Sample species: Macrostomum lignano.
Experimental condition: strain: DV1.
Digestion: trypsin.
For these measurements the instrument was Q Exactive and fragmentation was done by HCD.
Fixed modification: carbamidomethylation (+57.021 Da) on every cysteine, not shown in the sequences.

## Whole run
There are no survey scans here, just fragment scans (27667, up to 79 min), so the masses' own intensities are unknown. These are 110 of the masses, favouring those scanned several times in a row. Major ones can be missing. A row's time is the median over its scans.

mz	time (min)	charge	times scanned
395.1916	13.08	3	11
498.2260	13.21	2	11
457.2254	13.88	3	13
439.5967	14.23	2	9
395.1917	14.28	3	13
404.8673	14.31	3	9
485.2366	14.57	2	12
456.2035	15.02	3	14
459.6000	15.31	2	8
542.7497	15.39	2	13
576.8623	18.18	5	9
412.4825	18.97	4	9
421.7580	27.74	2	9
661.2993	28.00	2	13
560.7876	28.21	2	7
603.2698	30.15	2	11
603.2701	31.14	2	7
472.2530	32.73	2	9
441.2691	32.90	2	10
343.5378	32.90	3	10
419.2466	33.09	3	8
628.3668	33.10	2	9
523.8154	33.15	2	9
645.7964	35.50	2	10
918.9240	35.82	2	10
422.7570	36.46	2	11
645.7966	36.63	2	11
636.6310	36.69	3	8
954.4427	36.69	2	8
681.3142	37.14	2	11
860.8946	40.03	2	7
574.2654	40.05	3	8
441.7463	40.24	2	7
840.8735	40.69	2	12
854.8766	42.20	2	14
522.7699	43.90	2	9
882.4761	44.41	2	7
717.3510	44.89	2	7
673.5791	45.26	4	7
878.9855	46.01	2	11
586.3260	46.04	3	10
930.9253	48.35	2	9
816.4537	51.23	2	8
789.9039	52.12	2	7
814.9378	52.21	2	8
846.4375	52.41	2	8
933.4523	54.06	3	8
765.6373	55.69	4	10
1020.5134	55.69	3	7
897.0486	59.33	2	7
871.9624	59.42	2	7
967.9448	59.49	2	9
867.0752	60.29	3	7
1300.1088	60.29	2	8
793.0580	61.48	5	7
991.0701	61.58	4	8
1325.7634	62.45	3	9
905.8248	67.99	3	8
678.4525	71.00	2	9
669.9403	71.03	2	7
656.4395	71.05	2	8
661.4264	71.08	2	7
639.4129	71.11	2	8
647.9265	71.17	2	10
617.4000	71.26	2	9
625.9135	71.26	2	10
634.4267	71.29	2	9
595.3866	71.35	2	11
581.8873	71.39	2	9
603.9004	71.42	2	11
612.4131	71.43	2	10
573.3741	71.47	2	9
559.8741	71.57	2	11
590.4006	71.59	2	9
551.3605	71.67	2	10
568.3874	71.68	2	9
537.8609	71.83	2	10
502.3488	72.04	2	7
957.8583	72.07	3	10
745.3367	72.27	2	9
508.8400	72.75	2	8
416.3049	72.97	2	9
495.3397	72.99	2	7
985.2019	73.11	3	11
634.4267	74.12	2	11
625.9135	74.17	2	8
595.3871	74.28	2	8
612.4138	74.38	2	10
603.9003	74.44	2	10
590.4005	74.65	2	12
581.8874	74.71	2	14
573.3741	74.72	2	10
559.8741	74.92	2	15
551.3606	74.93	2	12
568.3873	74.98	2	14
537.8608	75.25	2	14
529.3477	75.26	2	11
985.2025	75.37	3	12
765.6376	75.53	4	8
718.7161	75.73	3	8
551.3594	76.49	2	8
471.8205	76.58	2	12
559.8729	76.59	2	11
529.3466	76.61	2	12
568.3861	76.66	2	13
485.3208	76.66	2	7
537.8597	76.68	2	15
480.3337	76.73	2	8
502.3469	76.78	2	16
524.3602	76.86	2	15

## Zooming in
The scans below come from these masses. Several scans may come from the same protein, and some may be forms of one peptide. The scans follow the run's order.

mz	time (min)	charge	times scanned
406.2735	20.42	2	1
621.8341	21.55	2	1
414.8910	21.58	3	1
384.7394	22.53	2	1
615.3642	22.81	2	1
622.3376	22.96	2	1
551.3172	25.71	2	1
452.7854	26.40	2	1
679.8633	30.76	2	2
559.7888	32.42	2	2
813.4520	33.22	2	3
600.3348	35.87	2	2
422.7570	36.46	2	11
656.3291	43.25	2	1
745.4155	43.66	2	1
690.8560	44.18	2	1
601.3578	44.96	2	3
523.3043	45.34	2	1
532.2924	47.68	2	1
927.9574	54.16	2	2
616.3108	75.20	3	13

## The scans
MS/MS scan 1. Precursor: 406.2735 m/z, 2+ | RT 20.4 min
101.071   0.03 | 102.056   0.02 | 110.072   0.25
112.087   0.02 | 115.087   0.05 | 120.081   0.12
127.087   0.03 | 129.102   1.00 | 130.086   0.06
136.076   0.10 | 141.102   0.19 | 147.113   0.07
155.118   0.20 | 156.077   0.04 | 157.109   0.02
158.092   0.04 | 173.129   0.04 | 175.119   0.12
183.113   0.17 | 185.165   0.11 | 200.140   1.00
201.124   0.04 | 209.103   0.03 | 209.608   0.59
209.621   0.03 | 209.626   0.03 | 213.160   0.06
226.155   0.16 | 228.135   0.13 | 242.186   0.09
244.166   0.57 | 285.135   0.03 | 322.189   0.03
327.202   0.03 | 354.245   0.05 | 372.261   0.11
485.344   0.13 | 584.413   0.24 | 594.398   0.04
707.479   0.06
Peaks accounted for: 129.102 -> y1-H2O, 130.086 -> y1-NH3, 147.113 -> y1, 200.140 -> a2, 226.155 -> y2-H2O, 228.135 -> b2, 244.166 -> y2, 327.202 -> b3, 372.261 -> y3, 485.344 -> y4, 584.413 -> y5
Rank 1: NIVLKPK - 0.99
Source protein: Uncharacterized protein (BOX15_Mlig012959g1, A0A267G1D9)

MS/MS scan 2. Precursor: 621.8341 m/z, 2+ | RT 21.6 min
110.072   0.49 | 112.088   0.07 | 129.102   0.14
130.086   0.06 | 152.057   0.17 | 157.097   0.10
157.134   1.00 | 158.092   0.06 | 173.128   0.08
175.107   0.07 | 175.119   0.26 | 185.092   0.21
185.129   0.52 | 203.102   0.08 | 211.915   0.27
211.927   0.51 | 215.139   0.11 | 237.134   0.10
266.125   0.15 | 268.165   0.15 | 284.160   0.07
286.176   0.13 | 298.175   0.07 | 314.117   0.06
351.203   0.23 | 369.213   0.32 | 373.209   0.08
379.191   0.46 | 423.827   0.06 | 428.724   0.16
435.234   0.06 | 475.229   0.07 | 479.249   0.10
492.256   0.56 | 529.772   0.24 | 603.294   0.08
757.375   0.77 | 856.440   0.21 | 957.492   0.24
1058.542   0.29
Peaks accounted for: 110.072 -> immonium H, 112.088 -> immonium R-NH3, 157.134 -> a2, 158.092 -> y1-NH3, 175.107 -> internal TT-CO, 175.119 -> y1, 185.092 -> internal TT-H2O, 185.129 -> b2, 203.102 -> internal TT, 215.139 -> internal LT, 237.134 -> internal VH, 266.125 -> internal HQ, 268.165 -> b3-H2O, 286.176 -> b3, 369.213 -> b4-H2O, 379.191 -> y6^2, 428.724 -> y7^2, 435.234 -> y3, 475.229 -> y4-NH3, 479.249 -> y8^2, 492.256 -> y4, 529.772 -> y9^2, 603.294 -> y5-NH3, 757.375 -> y6, 856.440 -> y7, 957.492 -> y8, 1058.542 -> y9
Rank 1: ALTTVHQGPYR - 0.99
Source protein: Uncharacterized protein (BOX15_Mlig012959g1, A0A267G1D9)

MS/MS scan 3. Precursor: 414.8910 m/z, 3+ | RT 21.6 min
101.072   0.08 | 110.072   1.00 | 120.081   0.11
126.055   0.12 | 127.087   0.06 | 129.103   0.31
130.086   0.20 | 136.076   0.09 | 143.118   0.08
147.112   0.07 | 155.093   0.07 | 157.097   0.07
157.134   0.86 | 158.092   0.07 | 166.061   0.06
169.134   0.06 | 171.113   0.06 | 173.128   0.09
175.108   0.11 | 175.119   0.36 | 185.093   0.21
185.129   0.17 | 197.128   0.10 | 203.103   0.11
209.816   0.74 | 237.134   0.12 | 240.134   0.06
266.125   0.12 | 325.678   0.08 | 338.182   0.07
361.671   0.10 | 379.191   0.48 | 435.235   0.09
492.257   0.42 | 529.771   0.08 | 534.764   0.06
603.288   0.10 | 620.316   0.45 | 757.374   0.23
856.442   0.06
Same neutral mass as scan 2, at another charge and at about the same time. Shared peaks include scan 2's b2, y1, y3, y4, y6, y6^2, y7 and y9^2.
Peaks accounted for: 101.072 -> immonium Q, 110.072 -> immonium H, 136.076 -> immonium Y, 157.134 -> a2, 158.092 -> y1-NH3, 175.108 -> internal TT-CO, 175.119 -> y1, 185.093 -> internal TT-H2O, 185.129 -> b2, 203.103 -> internal TT, 237.134 -> internal VH, 266.125 -> internal HQ, 338.182 -> y2, 379.191 -> y6^2, 435.235 -> y3, 492.257 -> y4, 529.771 -> y9^2, 603.288 -> y5-NH3, 620.316 -> y5, 757.374 -> y6, 856.442 -> y7
Rank 1: ALTTVHQGPYR - 0.99
Source protein: Uncharacterized protein (BOX15_Mlig012959g1, A0A267G1D9)

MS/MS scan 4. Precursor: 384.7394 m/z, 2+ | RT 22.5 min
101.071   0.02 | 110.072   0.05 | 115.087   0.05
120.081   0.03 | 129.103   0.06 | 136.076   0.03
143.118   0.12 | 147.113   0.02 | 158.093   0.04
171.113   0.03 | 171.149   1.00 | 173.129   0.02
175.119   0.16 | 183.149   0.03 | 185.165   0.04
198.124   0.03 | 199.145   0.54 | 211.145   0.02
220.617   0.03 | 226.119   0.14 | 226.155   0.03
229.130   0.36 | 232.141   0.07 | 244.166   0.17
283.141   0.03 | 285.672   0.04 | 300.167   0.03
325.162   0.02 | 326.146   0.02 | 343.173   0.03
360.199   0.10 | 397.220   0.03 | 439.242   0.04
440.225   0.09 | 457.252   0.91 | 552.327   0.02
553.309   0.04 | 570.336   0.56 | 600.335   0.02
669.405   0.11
Peaks accounted for: 101.071 -> immonium Q, 158.093 -> y1-NH3, 171.149 -> a2, 175.119 -> y1, 183.149 -> internal LP-CO, 198.124 -> internal PQ-CO, 199.145 -> b2, 211.145 -> internal LP, 220.617 -> y4-NH3^2, 226.119 -> internal PQ, 229.130 -> y4^2, 232.141 -> y2, 283.141 -> internal PQG, 285.672 -> y5^2, 343.173 -> y3-NH3, 360.199 -> y3, 439.242 -> y4-H2O, 440.225 -> y4-NH3, 457.252 -> y4, 553.309 -> y5-NH3, 570.336 -> y5, 669.405 -> y6
Rank 1: VVLPQGR - 0.99
Source protein: DEK-C domain-containing protein (BOX15_Mlig024736g3, A0A267FSD7)

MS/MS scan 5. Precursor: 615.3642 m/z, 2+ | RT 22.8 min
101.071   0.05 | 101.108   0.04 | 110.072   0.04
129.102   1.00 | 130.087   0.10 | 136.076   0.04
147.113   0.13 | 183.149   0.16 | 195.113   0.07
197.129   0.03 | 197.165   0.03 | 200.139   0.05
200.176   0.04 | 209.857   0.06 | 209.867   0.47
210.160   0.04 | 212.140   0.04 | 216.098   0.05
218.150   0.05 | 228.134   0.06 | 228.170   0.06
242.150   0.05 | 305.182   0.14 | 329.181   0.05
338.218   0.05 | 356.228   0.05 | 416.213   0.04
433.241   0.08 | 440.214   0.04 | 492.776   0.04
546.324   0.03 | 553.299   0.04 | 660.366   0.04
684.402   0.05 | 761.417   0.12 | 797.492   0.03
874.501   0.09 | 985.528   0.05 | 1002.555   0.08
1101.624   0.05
Peaks accounted for: 101.071 -> immonium Q, 101.108 -> a1, 129.102 -> y1-H2O, 130.087 -> y1-NH3, 147.113 -> y1, 200.139 -> y2-H2O, 200.176 -> a2, 210.160 -> b2-H2O, 218.150 -> y2, 228.170 -> b2, 305.182 -> y3, 329.181 -> internal LTN, 338.218 -> b3-H2O, 356.228 -> b3, 416.213 -> y4-NH3, 433.241 -> y4, 492.776 -> y9-H2O^2, 546.324 -> y5, 660.366 -> y6, 684.402 -> b6, 761.417 -> y7, 797.492 -> b7, 874.501 -> y8, 985.528 -> y9-NH3, 1002.555 -> y9, 1101.624 -> y10
Rank 1: KVQLTNIQSAK - 0.99
Source protein: Uncharacterized protein (BOX15_Mlig012959g1, A0A267G1D9)

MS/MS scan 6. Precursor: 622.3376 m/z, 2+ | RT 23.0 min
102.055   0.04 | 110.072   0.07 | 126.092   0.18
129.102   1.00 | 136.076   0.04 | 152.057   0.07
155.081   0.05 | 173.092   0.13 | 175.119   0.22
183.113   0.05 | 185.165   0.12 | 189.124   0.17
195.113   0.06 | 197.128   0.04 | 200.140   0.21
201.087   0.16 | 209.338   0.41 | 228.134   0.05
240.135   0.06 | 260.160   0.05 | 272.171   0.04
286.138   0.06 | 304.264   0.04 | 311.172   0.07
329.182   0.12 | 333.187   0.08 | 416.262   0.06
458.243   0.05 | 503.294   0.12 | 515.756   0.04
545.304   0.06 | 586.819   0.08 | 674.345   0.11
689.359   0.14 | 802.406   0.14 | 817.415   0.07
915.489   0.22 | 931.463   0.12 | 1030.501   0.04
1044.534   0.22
Peaks accounted for: 102.055 -> immonium E, 175.119 -> y1, 183.113 -> b2-NH3, 200.140 -> b2, 311.172 -> b3-H2O, 329.182 -> b3, 416.262 -> y3, 458.243 -> y7^2, 545.304 -> y4, 586.819 -> y9^2, 674.345 -> y5, 802.406 -> y6, 915.489 -> y7, 1044.534 -> y8
Rank 1: AKELQEELQR - 0.99
Source protein: Tropomyosin (A0A1I8GL69)

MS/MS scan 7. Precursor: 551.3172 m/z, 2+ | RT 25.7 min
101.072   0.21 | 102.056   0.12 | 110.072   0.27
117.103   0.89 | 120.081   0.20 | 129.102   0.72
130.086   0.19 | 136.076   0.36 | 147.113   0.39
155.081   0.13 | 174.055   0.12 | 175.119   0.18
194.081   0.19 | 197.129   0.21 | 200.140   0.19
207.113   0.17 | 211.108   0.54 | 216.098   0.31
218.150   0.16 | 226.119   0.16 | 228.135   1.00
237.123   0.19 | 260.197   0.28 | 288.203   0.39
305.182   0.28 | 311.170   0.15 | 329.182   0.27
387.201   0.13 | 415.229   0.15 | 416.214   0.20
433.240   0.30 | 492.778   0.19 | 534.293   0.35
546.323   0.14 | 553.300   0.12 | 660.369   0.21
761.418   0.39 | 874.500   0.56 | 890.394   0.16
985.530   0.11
Relative to scan 5, this peptide measures about 128.09 Da lighter. The peaks in common include that scan's y1, y2, y3, y4, y5, y6, y7 and y8. Shifted by that mass: scan 5's b3 to 228.135 (b2 here).
Peaks accounted for: 101.072 -> immonium Q, 129.102 -> y1-H2O, 130.086 -> y1-NH3, 147.113 -> y1, 200.140 -> a2, 211.108 -> b2-NH3, 216.098 -> internal TN, 218.150 -> y2, 228.135 -> b2, 305.182 -> y3, 311.170 -> internal LTN-H2O, 329.182 -> internal LTN, 415.229 -> y4-H2O, 416.214 -> y4-NH3, 433.240 -> y4, 492.778 -> y9-H2O^2, 546.323 -> y5, 660.369 -> y6, 761.418 -> y7, 874.500 -> y8, 985.530 -> y9-NH3
Rank 1: VQLTNIQSAK - 0.99
Source protein: Uncharacterized protein (BOX15_Mlig012959g1, A0A267G1D9)

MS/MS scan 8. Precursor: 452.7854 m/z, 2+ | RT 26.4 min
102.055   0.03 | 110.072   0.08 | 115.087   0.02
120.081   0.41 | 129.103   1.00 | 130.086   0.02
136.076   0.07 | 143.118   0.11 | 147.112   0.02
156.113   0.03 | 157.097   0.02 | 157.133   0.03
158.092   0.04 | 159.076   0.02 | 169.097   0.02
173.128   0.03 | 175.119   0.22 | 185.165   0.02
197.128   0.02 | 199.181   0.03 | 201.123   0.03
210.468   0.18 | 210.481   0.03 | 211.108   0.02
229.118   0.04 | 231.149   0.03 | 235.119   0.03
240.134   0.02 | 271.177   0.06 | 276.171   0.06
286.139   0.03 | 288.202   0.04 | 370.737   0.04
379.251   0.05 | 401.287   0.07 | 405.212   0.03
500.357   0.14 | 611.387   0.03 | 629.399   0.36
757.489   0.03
Peaks accounted for: 102.055 -> immonium E, 120.081 -> immonium F, 158.092 -> y1-NH3, 175.119 -> y1, 201.123 -> internal EV-CO, 211.108 -> internal EV-H2O, 229.118 -> internal EV, 271.177 -> y2-NH3, 276.171 -> b2, 288.202 -> y2, 370.737 -> y6-NH3^2, 379.251 -> y6^2, 401.287 -> y3, 405.212 -> b3, 500.357 -> y4, 611.387 -> y5-H2O, 629.399 -> y5, 757.489 -> y6
Rank 1: FKEVIIR - 0.99
Source protein: Sep15_SelM domain-containing protein (BOX15_Mlig003938g1, A0A267EP86)

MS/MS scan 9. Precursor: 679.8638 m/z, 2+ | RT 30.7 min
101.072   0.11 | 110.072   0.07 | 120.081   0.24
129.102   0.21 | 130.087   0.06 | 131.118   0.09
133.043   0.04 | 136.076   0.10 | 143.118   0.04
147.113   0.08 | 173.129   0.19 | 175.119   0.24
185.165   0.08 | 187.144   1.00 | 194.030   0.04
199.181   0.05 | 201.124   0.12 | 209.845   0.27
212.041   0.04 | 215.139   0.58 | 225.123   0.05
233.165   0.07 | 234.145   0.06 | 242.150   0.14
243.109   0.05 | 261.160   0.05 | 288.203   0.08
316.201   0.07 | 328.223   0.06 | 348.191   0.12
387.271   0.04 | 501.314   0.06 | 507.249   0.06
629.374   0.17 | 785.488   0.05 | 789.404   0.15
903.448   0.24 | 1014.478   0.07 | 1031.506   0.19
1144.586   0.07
Peaks accounted for: 101.072 -> immonium Q, 133.043 -> immonium C(cam), 175.119 -> y1, 187.144 -> a2, 215.139 -> b2, 242.150 -> internal IQ, 243.109 -> internal QN, 288.203 -> y2, 328.223 -> b3, 387.271 -> y3, 501.314 -> y4, 629.374 -> y6, 789.404 -> y7, 903.448 -> y8, 1014.478 -> y9-NH3, 1031.506 -> y9, 1144.586 -> y10
Rank 1: TLIQNCGANVIR - 0.99
Source protein: Uncharacterized protein (BOX15_Mlig012959g1, A0A267G1D9)

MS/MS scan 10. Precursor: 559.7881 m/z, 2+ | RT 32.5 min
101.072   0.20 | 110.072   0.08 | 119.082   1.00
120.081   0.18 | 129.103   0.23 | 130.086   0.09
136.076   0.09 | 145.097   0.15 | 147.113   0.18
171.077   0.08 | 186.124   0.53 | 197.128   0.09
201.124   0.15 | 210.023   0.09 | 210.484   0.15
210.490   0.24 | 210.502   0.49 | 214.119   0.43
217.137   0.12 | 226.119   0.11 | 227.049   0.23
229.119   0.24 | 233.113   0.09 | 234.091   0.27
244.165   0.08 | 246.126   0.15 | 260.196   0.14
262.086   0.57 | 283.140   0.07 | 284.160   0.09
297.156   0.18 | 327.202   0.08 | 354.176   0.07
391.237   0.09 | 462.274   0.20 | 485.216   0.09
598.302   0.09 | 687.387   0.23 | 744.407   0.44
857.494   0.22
Peaks accounted for: 101.072 -> immonium Q, 129.103 -> y1-H2O, 130.086 -> y1-NH3, 147.113 -> y1, 234.091 -> a2, 260.196 -> y2, 262.086 -> b2, 283.140 -> internal GPQ, 297.156 -> internal PQA, 354.176 -> internal GPQA, 391.237 -> y3, 462.274 -> y4, 687.387 -> y6, 744.407 -> y7, 857.494 -> y8
Rank 1: TCLGPQAMLK - 0.99
Source protein: Uncharacterized protein (BOX15_Mlig012959g1, A0A267G1D9)

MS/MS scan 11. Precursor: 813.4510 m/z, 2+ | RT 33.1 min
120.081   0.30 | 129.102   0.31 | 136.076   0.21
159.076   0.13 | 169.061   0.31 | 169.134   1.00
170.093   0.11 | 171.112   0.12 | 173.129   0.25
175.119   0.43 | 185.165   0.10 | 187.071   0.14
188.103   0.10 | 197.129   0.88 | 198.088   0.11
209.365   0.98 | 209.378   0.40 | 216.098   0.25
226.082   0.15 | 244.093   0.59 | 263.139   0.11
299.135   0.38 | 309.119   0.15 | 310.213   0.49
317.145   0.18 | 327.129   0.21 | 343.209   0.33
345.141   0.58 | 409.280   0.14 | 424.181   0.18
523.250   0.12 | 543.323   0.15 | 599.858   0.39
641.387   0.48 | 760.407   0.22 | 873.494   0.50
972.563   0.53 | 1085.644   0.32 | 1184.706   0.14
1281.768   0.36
Peaks accounted for: 159.076 -> a2, 169.061 -> b2-H2O, 169.134 -> internal PV-CO, 175.119 -> y1, 187.071 -> b2, 197.129 -> internal PV, 216.098 -> a3, 226.082 -> b3-H2O, 244.093 -> b3, 310.213 -> internal PVI, 317.145 -> a4, 327.129 -> b4-H2O, 345.141 -> b4, 409.280 -> internal PVIV, 424.181 -> b5-H2O, 523.250 -> b6-H2O, 543.323 -> y9^2, 641.387 -> y11^2, 760.407 -> y6, 873.494 -> y7, 972.563 -> y8, 1085.644 -> y9, 1184.706 -> y10, 1281.768 -> y11
Rank 1: (+42.01)-SGGTPVIVLNQNTKR - 0.99
Source protein: Uncharacterized protein (BOX15_Mlig012959g1, A0A267G1D9)

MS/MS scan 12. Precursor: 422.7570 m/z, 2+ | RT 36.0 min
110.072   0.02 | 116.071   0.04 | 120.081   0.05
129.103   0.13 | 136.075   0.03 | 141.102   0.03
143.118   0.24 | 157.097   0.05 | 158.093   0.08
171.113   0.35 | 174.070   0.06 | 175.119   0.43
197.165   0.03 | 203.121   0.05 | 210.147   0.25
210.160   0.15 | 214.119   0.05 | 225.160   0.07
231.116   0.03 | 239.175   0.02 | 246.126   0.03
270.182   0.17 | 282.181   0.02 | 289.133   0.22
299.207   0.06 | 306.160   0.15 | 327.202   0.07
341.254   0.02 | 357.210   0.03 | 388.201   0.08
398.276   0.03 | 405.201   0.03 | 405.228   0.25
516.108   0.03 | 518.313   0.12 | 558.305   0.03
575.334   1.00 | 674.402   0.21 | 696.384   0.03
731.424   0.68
Peaks accounted for: no assignments
Rank 1: no reliable match

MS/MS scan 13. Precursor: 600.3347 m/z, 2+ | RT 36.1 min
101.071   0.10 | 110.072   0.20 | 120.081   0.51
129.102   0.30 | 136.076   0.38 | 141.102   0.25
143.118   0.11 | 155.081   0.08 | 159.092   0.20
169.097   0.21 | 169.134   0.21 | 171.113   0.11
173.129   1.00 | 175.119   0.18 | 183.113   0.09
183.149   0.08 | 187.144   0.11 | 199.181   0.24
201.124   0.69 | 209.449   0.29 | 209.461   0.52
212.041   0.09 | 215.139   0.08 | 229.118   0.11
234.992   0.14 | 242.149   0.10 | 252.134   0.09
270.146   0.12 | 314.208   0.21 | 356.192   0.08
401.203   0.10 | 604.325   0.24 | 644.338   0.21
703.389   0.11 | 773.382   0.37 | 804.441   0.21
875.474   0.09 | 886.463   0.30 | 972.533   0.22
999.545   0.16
Peaks accounted for: 101.071 -> a2, 175.119 -> y1, 604.325 -> y6, 703.389 -> y7, 804.441 -> y8, 875.474 -> y9, 972.533 -> y10
Rank 1: GAVPATVGMLAGR - 0.90
Source protein: PfkB domain-containing protein (A0A1I8HRD7)

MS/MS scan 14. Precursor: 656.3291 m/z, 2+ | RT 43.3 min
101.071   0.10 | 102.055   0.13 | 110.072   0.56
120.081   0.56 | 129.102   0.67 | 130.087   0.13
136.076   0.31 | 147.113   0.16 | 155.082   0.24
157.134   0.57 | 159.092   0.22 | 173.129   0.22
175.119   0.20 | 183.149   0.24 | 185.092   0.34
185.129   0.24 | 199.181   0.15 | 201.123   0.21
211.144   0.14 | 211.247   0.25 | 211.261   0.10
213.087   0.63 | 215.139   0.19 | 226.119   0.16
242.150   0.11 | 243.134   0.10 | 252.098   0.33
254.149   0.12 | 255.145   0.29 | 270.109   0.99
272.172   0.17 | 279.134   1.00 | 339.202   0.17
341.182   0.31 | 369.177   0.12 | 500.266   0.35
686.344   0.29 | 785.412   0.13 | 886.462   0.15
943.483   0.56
Peaks accounted for: no assignments
Rank 1: unidentified

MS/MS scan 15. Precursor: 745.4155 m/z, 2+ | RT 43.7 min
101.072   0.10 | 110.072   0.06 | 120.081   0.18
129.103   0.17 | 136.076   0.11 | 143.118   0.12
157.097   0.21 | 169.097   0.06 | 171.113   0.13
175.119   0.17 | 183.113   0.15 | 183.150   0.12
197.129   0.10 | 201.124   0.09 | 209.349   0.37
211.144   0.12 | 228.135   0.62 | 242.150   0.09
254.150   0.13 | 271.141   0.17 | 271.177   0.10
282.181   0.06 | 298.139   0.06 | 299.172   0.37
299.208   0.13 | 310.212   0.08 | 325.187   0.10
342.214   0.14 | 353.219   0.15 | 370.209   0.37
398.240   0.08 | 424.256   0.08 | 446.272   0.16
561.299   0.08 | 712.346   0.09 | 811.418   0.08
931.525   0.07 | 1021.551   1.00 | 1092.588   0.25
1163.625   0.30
Peaks accounted for: 129.103 -> a2, 136.076 -> immonium Y, 143.118 -> internal AV-CO, 157.097 -> b2, 169.097 -> internal AP, 171.113 -> internal AV, 175.119 -> y1, 183.113 -> internal VT-H2O, 183.150 -> internal PL-CO, 201.124 -> internal VT, 211.144 -> internal PL, 228.135 -> b3, 242.150 -> internal AVA, 282.181 -> internal APL, 299.172 -> internal GAVA, 310.212 -> internal PLV, 353.219 -> internal AAPL, 398.240 -> b5, 712.346 -> y6, 811.418 -> y7, 1021.551 -> y9, 1092.588 -> y10, 1163.625 -> y11
Rank 1: VGAVAAPLVTYAAMR - 0.99
Source protein: Craniofacial development protein 1 (A0A1I8F970)

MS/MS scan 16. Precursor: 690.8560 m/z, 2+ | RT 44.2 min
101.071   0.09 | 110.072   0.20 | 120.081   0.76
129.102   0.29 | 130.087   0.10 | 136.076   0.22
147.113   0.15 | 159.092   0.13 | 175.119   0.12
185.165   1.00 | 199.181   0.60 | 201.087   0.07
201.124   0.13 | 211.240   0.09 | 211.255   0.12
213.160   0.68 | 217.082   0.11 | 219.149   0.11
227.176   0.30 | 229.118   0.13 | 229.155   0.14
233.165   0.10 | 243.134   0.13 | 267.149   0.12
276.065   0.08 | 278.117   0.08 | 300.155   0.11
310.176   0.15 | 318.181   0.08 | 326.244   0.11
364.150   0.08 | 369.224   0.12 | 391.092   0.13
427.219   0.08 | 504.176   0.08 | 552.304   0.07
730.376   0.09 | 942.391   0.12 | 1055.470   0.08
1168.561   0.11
Peaks accounted for: 129.102 -> y1-H2O, 130.087 -> y1-NH3, 136.076 -> immonium Y, 147.113 -> y1, 185.165 -> a2, 213.160 -> b2, 310.176 -> y2, 326.244 -> b3, 391.092 -> internal DCD, 504.176 -> internal LDCD, 552.304 -> y4, 942.391 -> y7, 1055.470 -> y8, 1168.561 -> y9
Rank 1: IVLLDCDLEYK - 0.99
Source protein: Uncharacterized protein (BOX15_Mlig012959g1, A0A267G1D9)

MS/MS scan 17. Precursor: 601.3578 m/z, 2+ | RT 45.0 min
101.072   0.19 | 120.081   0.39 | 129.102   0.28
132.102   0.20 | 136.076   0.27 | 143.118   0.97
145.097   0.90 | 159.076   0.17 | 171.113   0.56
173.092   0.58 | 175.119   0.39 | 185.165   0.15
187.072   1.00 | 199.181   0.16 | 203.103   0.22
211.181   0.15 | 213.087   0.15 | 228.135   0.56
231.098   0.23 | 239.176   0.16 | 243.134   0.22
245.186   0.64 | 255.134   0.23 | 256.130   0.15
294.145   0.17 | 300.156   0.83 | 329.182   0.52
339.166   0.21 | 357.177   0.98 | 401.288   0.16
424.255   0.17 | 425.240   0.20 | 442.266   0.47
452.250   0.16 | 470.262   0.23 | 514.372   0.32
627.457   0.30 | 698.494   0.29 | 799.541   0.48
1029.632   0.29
Peaks accounted for: 145.097 -> a2, 173.092 -> b2, 175.119 -> y1, 256.130 -> b3-H2O, 401.288 -> y3, 514.372 -> y4, 627.457 -> y5, 698.494 -> y6, 799.541 -> y7, 1029.632 -> y9
Rank 1: TATETAILLLR - 0.90
Source protein: Uncharacterized protein (BOX15_Mlig012959g1, A0A267G1D9)

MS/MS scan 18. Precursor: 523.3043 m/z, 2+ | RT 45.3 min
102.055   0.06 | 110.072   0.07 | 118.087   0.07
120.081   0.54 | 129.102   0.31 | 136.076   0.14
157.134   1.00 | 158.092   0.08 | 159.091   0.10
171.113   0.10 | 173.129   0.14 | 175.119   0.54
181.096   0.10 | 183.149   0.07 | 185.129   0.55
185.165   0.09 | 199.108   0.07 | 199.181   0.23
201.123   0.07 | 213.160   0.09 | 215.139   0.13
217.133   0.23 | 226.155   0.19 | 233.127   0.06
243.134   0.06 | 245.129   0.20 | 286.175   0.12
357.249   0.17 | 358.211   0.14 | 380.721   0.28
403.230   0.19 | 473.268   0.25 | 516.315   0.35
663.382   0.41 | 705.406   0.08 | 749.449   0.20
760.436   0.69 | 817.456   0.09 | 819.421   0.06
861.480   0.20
Peaks accounted for: 120.081 -> immonium F, 157.134 -> a2, 158.092 -> y1-NH3, 171.113 -> internal TP-CO, 175.119 -> y1, 181.096 -> internal TP-H2O, 185.129 -> b2, 199.108 -> internal TP, 215.139 -> internal IT, 217.133 -> internal PF-CO, 245.129 -> internal PF, 286.175 -> b3, 358.211 -> internal PFL, 380.721 -> y6^2, 403.230 -> y3, 516.315 -> y4, 663.382 -> y5, 760.436 -> y6, 861.480 -> y7
Rank 1: AITPFLLDR - 0.95
Source protein: PfkB domain-containing protein (A0A1I8HRD7)

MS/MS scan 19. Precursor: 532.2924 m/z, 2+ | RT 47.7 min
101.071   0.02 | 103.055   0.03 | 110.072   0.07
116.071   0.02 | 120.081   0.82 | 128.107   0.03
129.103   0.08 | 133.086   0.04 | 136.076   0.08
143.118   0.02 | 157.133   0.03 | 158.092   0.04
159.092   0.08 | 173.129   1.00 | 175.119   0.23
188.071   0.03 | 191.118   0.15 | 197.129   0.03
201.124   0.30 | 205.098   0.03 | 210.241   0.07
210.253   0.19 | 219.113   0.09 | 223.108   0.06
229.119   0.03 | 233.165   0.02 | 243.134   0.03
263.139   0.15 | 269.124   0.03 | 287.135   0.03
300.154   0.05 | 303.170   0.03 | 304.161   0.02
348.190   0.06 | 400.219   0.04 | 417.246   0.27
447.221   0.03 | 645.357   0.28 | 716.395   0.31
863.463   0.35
Peaks accounted for: 120.081 -> immonium F, 158.092 -> y1-NH3, 173.129 -> a2, 175.119 -> y1, 191.118 -> internal FA-CO, 201.124 -> b2, 219.113 -> internal FA, 229.119 -> internal LD, 243.134 -> internal LE, 287.135 -> y2-NH3, 300.154 -> internal ALD, 304.161 -> y2, 348.190 -> b3, 400.219 -> y3-NH3, 417.246 -> y3, 447.221 -> internal FALD, 645.357 -> y5, 716.395 -> y6, 863.463 -> y7
Rank 1: SLFALDLER - 0.99
Source protein: DEK-C domain-containing protein (BOX15_Mlig024736g3, A0A267FSD7)

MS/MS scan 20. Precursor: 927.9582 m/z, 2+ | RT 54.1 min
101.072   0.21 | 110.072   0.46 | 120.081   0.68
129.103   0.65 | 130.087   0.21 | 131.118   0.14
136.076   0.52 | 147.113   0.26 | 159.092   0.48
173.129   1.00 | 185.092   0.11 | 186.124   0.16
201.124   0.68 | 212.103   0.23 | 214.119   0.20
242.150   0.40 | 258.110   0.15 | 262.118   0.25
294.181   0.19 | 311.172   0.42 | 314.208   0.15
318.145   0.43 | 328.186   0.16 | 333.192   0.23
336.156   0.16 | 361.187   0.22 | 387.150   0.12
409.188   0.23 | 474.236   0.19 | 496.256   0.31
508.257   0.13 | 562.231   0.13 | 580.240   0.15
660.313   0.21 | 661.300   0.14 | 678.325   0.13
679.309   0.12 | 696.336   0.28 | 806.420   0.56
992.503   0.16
Peaks accounted for: 101.072 -> immonium Q, 129.103 -> y1-H2O, 130.087 -> y1-NH3, 136.076 -> immonium Y, 147.113 -> y1, 159.092 -> immonium W, 173.129 -> a2, 201.124 -> b2, 311.172 -> internal PNV, 314.208 -> b3, 333.192 -> y2, 387.150 -> internal QEE, 474.236 -> internal PNVY, 496.256 -> y3, 660.313 -> internal PNVYW, 806.420 -> y6, 992.503 -> y7
Rank 1: SILQEEYWPNVYWK - 0.99
Source protein: Sep15_SelM domain-containing protein (BOX15_Mlig003938g1, A0A267EP86)

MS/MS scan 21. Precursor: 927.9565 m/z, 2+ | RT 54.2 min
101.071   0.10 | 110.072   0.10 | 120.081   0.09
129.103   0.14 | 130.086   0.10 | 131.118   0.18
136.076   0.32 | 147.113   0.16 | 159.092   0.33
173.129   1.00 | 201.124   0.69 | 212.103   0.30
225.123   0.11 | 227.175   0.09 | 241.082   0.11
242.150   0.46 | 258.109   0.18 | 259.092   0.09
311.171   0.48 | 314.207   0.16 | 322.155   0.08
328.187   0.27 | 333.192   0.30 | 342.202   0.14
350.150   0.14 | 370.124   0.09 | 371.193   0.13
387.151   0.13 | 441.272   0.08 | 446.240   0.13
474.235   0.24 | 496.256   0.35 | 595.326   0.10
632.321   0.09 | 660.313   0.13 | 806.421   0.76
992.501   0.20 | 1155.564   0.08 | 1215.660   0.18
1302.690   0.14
The same precursor as scan 20 and at about the same time. Shared peaks include scan 20's b2, b3, y1, y2, y3, y6 and y7.
Peaks accounted for: 101.071 -> immonium Q, 129.103 -> y1-H2O, 130.086 -> y1-NH3, 136.076 -> immonium Y, 147.113 -> y1, 159.092 -> immonium W, 173.129 -> a2, 201.124 -> b2, 212.103 -> internal PN, 227.175 -> internal IL, 241.082 -> internal EE-H2O, 242.150 -> internal LQ, 258.109 -> internal QE, 259.092 -> internal EE, 311.171 -> internal PNV, 314.207 -> b3, 322.155 -> internal YW-CO, 333.192 -> y2, 350.150 -> internal YW, 371.193 -> internal LQE, 387.151 -> internal QEE, 474.235 -> internal PNVY, 496.256 -> y3, 595.326 -> y4, 660.313 -> internal PNVYW, 806.421 -> y6, 992.501 -> y7, 1155.564 -> y8
Rank 1: SILQEEYWPNVYWK - 0.99
Source protein: Sep15_SelM domain-containing protein (BOX15_Mlig003938g1, A0A267EP86)
Apparently also in the isolation window: VDLLLSPVTAAAATAESVK, 2+, precursor 928.52. Ions: 328.187 -> b3, 441.272 -> b4, 1215.660 -> y13, 1302.690 -> y14

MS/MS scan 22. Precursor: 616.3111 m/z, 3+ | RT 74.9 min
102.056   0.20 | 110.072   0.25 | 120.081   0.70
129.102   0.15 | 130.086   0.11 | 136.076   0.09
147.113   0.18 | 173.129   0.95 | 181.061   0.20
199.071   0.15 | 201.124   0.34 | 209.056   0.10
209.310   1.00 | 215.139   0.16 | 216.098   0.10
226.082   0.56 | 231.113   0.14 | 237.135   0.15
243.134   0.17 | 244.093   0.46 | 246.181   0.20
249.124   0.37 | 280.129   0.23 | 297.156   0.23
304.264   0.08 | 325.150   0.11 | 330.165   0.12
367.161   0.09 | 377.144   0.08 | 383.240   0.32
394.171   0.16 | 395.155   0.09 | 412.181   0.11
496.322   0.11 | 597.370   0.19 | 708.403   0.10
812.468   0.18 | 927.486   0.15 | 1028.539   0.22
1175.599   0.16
Peaks accounted for: no assignments
Rank 1: none found

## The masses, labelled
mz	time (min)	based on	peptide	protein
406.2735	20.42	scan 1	NIVLKPK	Uncharacterized protein (A0A267G1D9)
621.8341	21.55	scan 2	ALTTVHQGPYR	Uncharacterized protein (A0A267G1D9)
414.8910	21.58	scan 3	ALTTVHQGPYR	Uncharacterized protein (A0A267G1D9)
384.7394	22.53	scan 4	VVLPQGR	DEK-C domain-containing protein (A0A267FSD7)
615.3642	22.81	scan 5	KVQLTNIQSAK	Uncharacterized protein (A0A267G1D9)
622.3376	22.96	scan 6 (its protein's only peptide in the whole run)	AKELQEELQR	Tropomyosin (A0A1I8GL69) (rests on one peptide)
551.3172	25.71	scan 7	VQLTNIQSAK	Uncharacterized protein (A0A267G1D9)
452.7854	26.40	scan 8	FKEVIIR	Sep15_SelM domain-containing protein (A0A267EP86)
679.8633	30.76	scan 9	TLIQNCGANVIR	Uncharacterized protein (A0A267G1D9)
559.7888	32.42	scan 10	TCLGPQAMLK	Uncharacterized protein (A0A267G1D9)
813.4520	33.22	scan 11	(+42.01)-SGGTPVIVLNQNTKR	Uncharacterized protein (A0A267G1D9)
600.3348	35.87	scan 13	GAVPATVGMLAGR	PfkB domain-containing protein (A0A1I8HRD7)
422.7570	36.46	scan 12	unassigned	-
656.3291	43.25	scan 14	unassigned	-
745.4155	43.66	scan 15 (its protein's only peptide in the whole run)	VGAVAAPLVTYAAMR	Craniofacial development protein 1 (A0A1I8F970) (rests on one peptide)
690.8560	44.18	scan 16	IVLLDCDLEYK	Uncharacterized protein (A0A267G1D9)
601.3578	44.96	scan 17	TATETAILLLR	Uncharacterized protein (A0A267G1D9)
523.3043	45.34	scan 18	AITPFLLDR	PfkB domain-containing protein (A0A1I8HRD7)
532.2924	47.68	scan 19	SLFALDLER	DEK-C domain-containing protein (A0A267FSD7)
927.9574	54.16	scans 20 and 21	SILQEEYWPNVYWK	Sep15_SelM domain-containing protein (A0A267EP86)
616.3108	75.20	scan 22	unassigned	-

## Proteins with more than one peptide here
- Scans 1, 2, 3, 5, 7, 9, 10, 11, 16 and 17: 9 peptides of Uncharacterized protein (BOX15_Mlig012959g1, A0A267G1D9). These scans cover residues 2-16, 21-31, 39-48, 242-252, 404-410, 432-442, 454-465 and 514-524 of its 560 residues.
- Scans 4 and 19: 2 peptides of DEK-C domain-containing protein (BOX15_Mlig024736g3, A0A267FSD7). These scans cover residues 127-133 and 209-217 of its 455 residues.
- Scans 8, 20 and 21: 2 peptides of Sep15_SelM domain-containing protein (BOX15_Mlig003938g1, A0A267EP86). These scans cover residues 50-56 and 96-109 of its 171 residues.
- Scans 13 and 18: 2 peptides of PfkB domain-containing protein (A0A1I8HRD7). These scans cover residues 367-379 and 586-594 of its 1728 residues.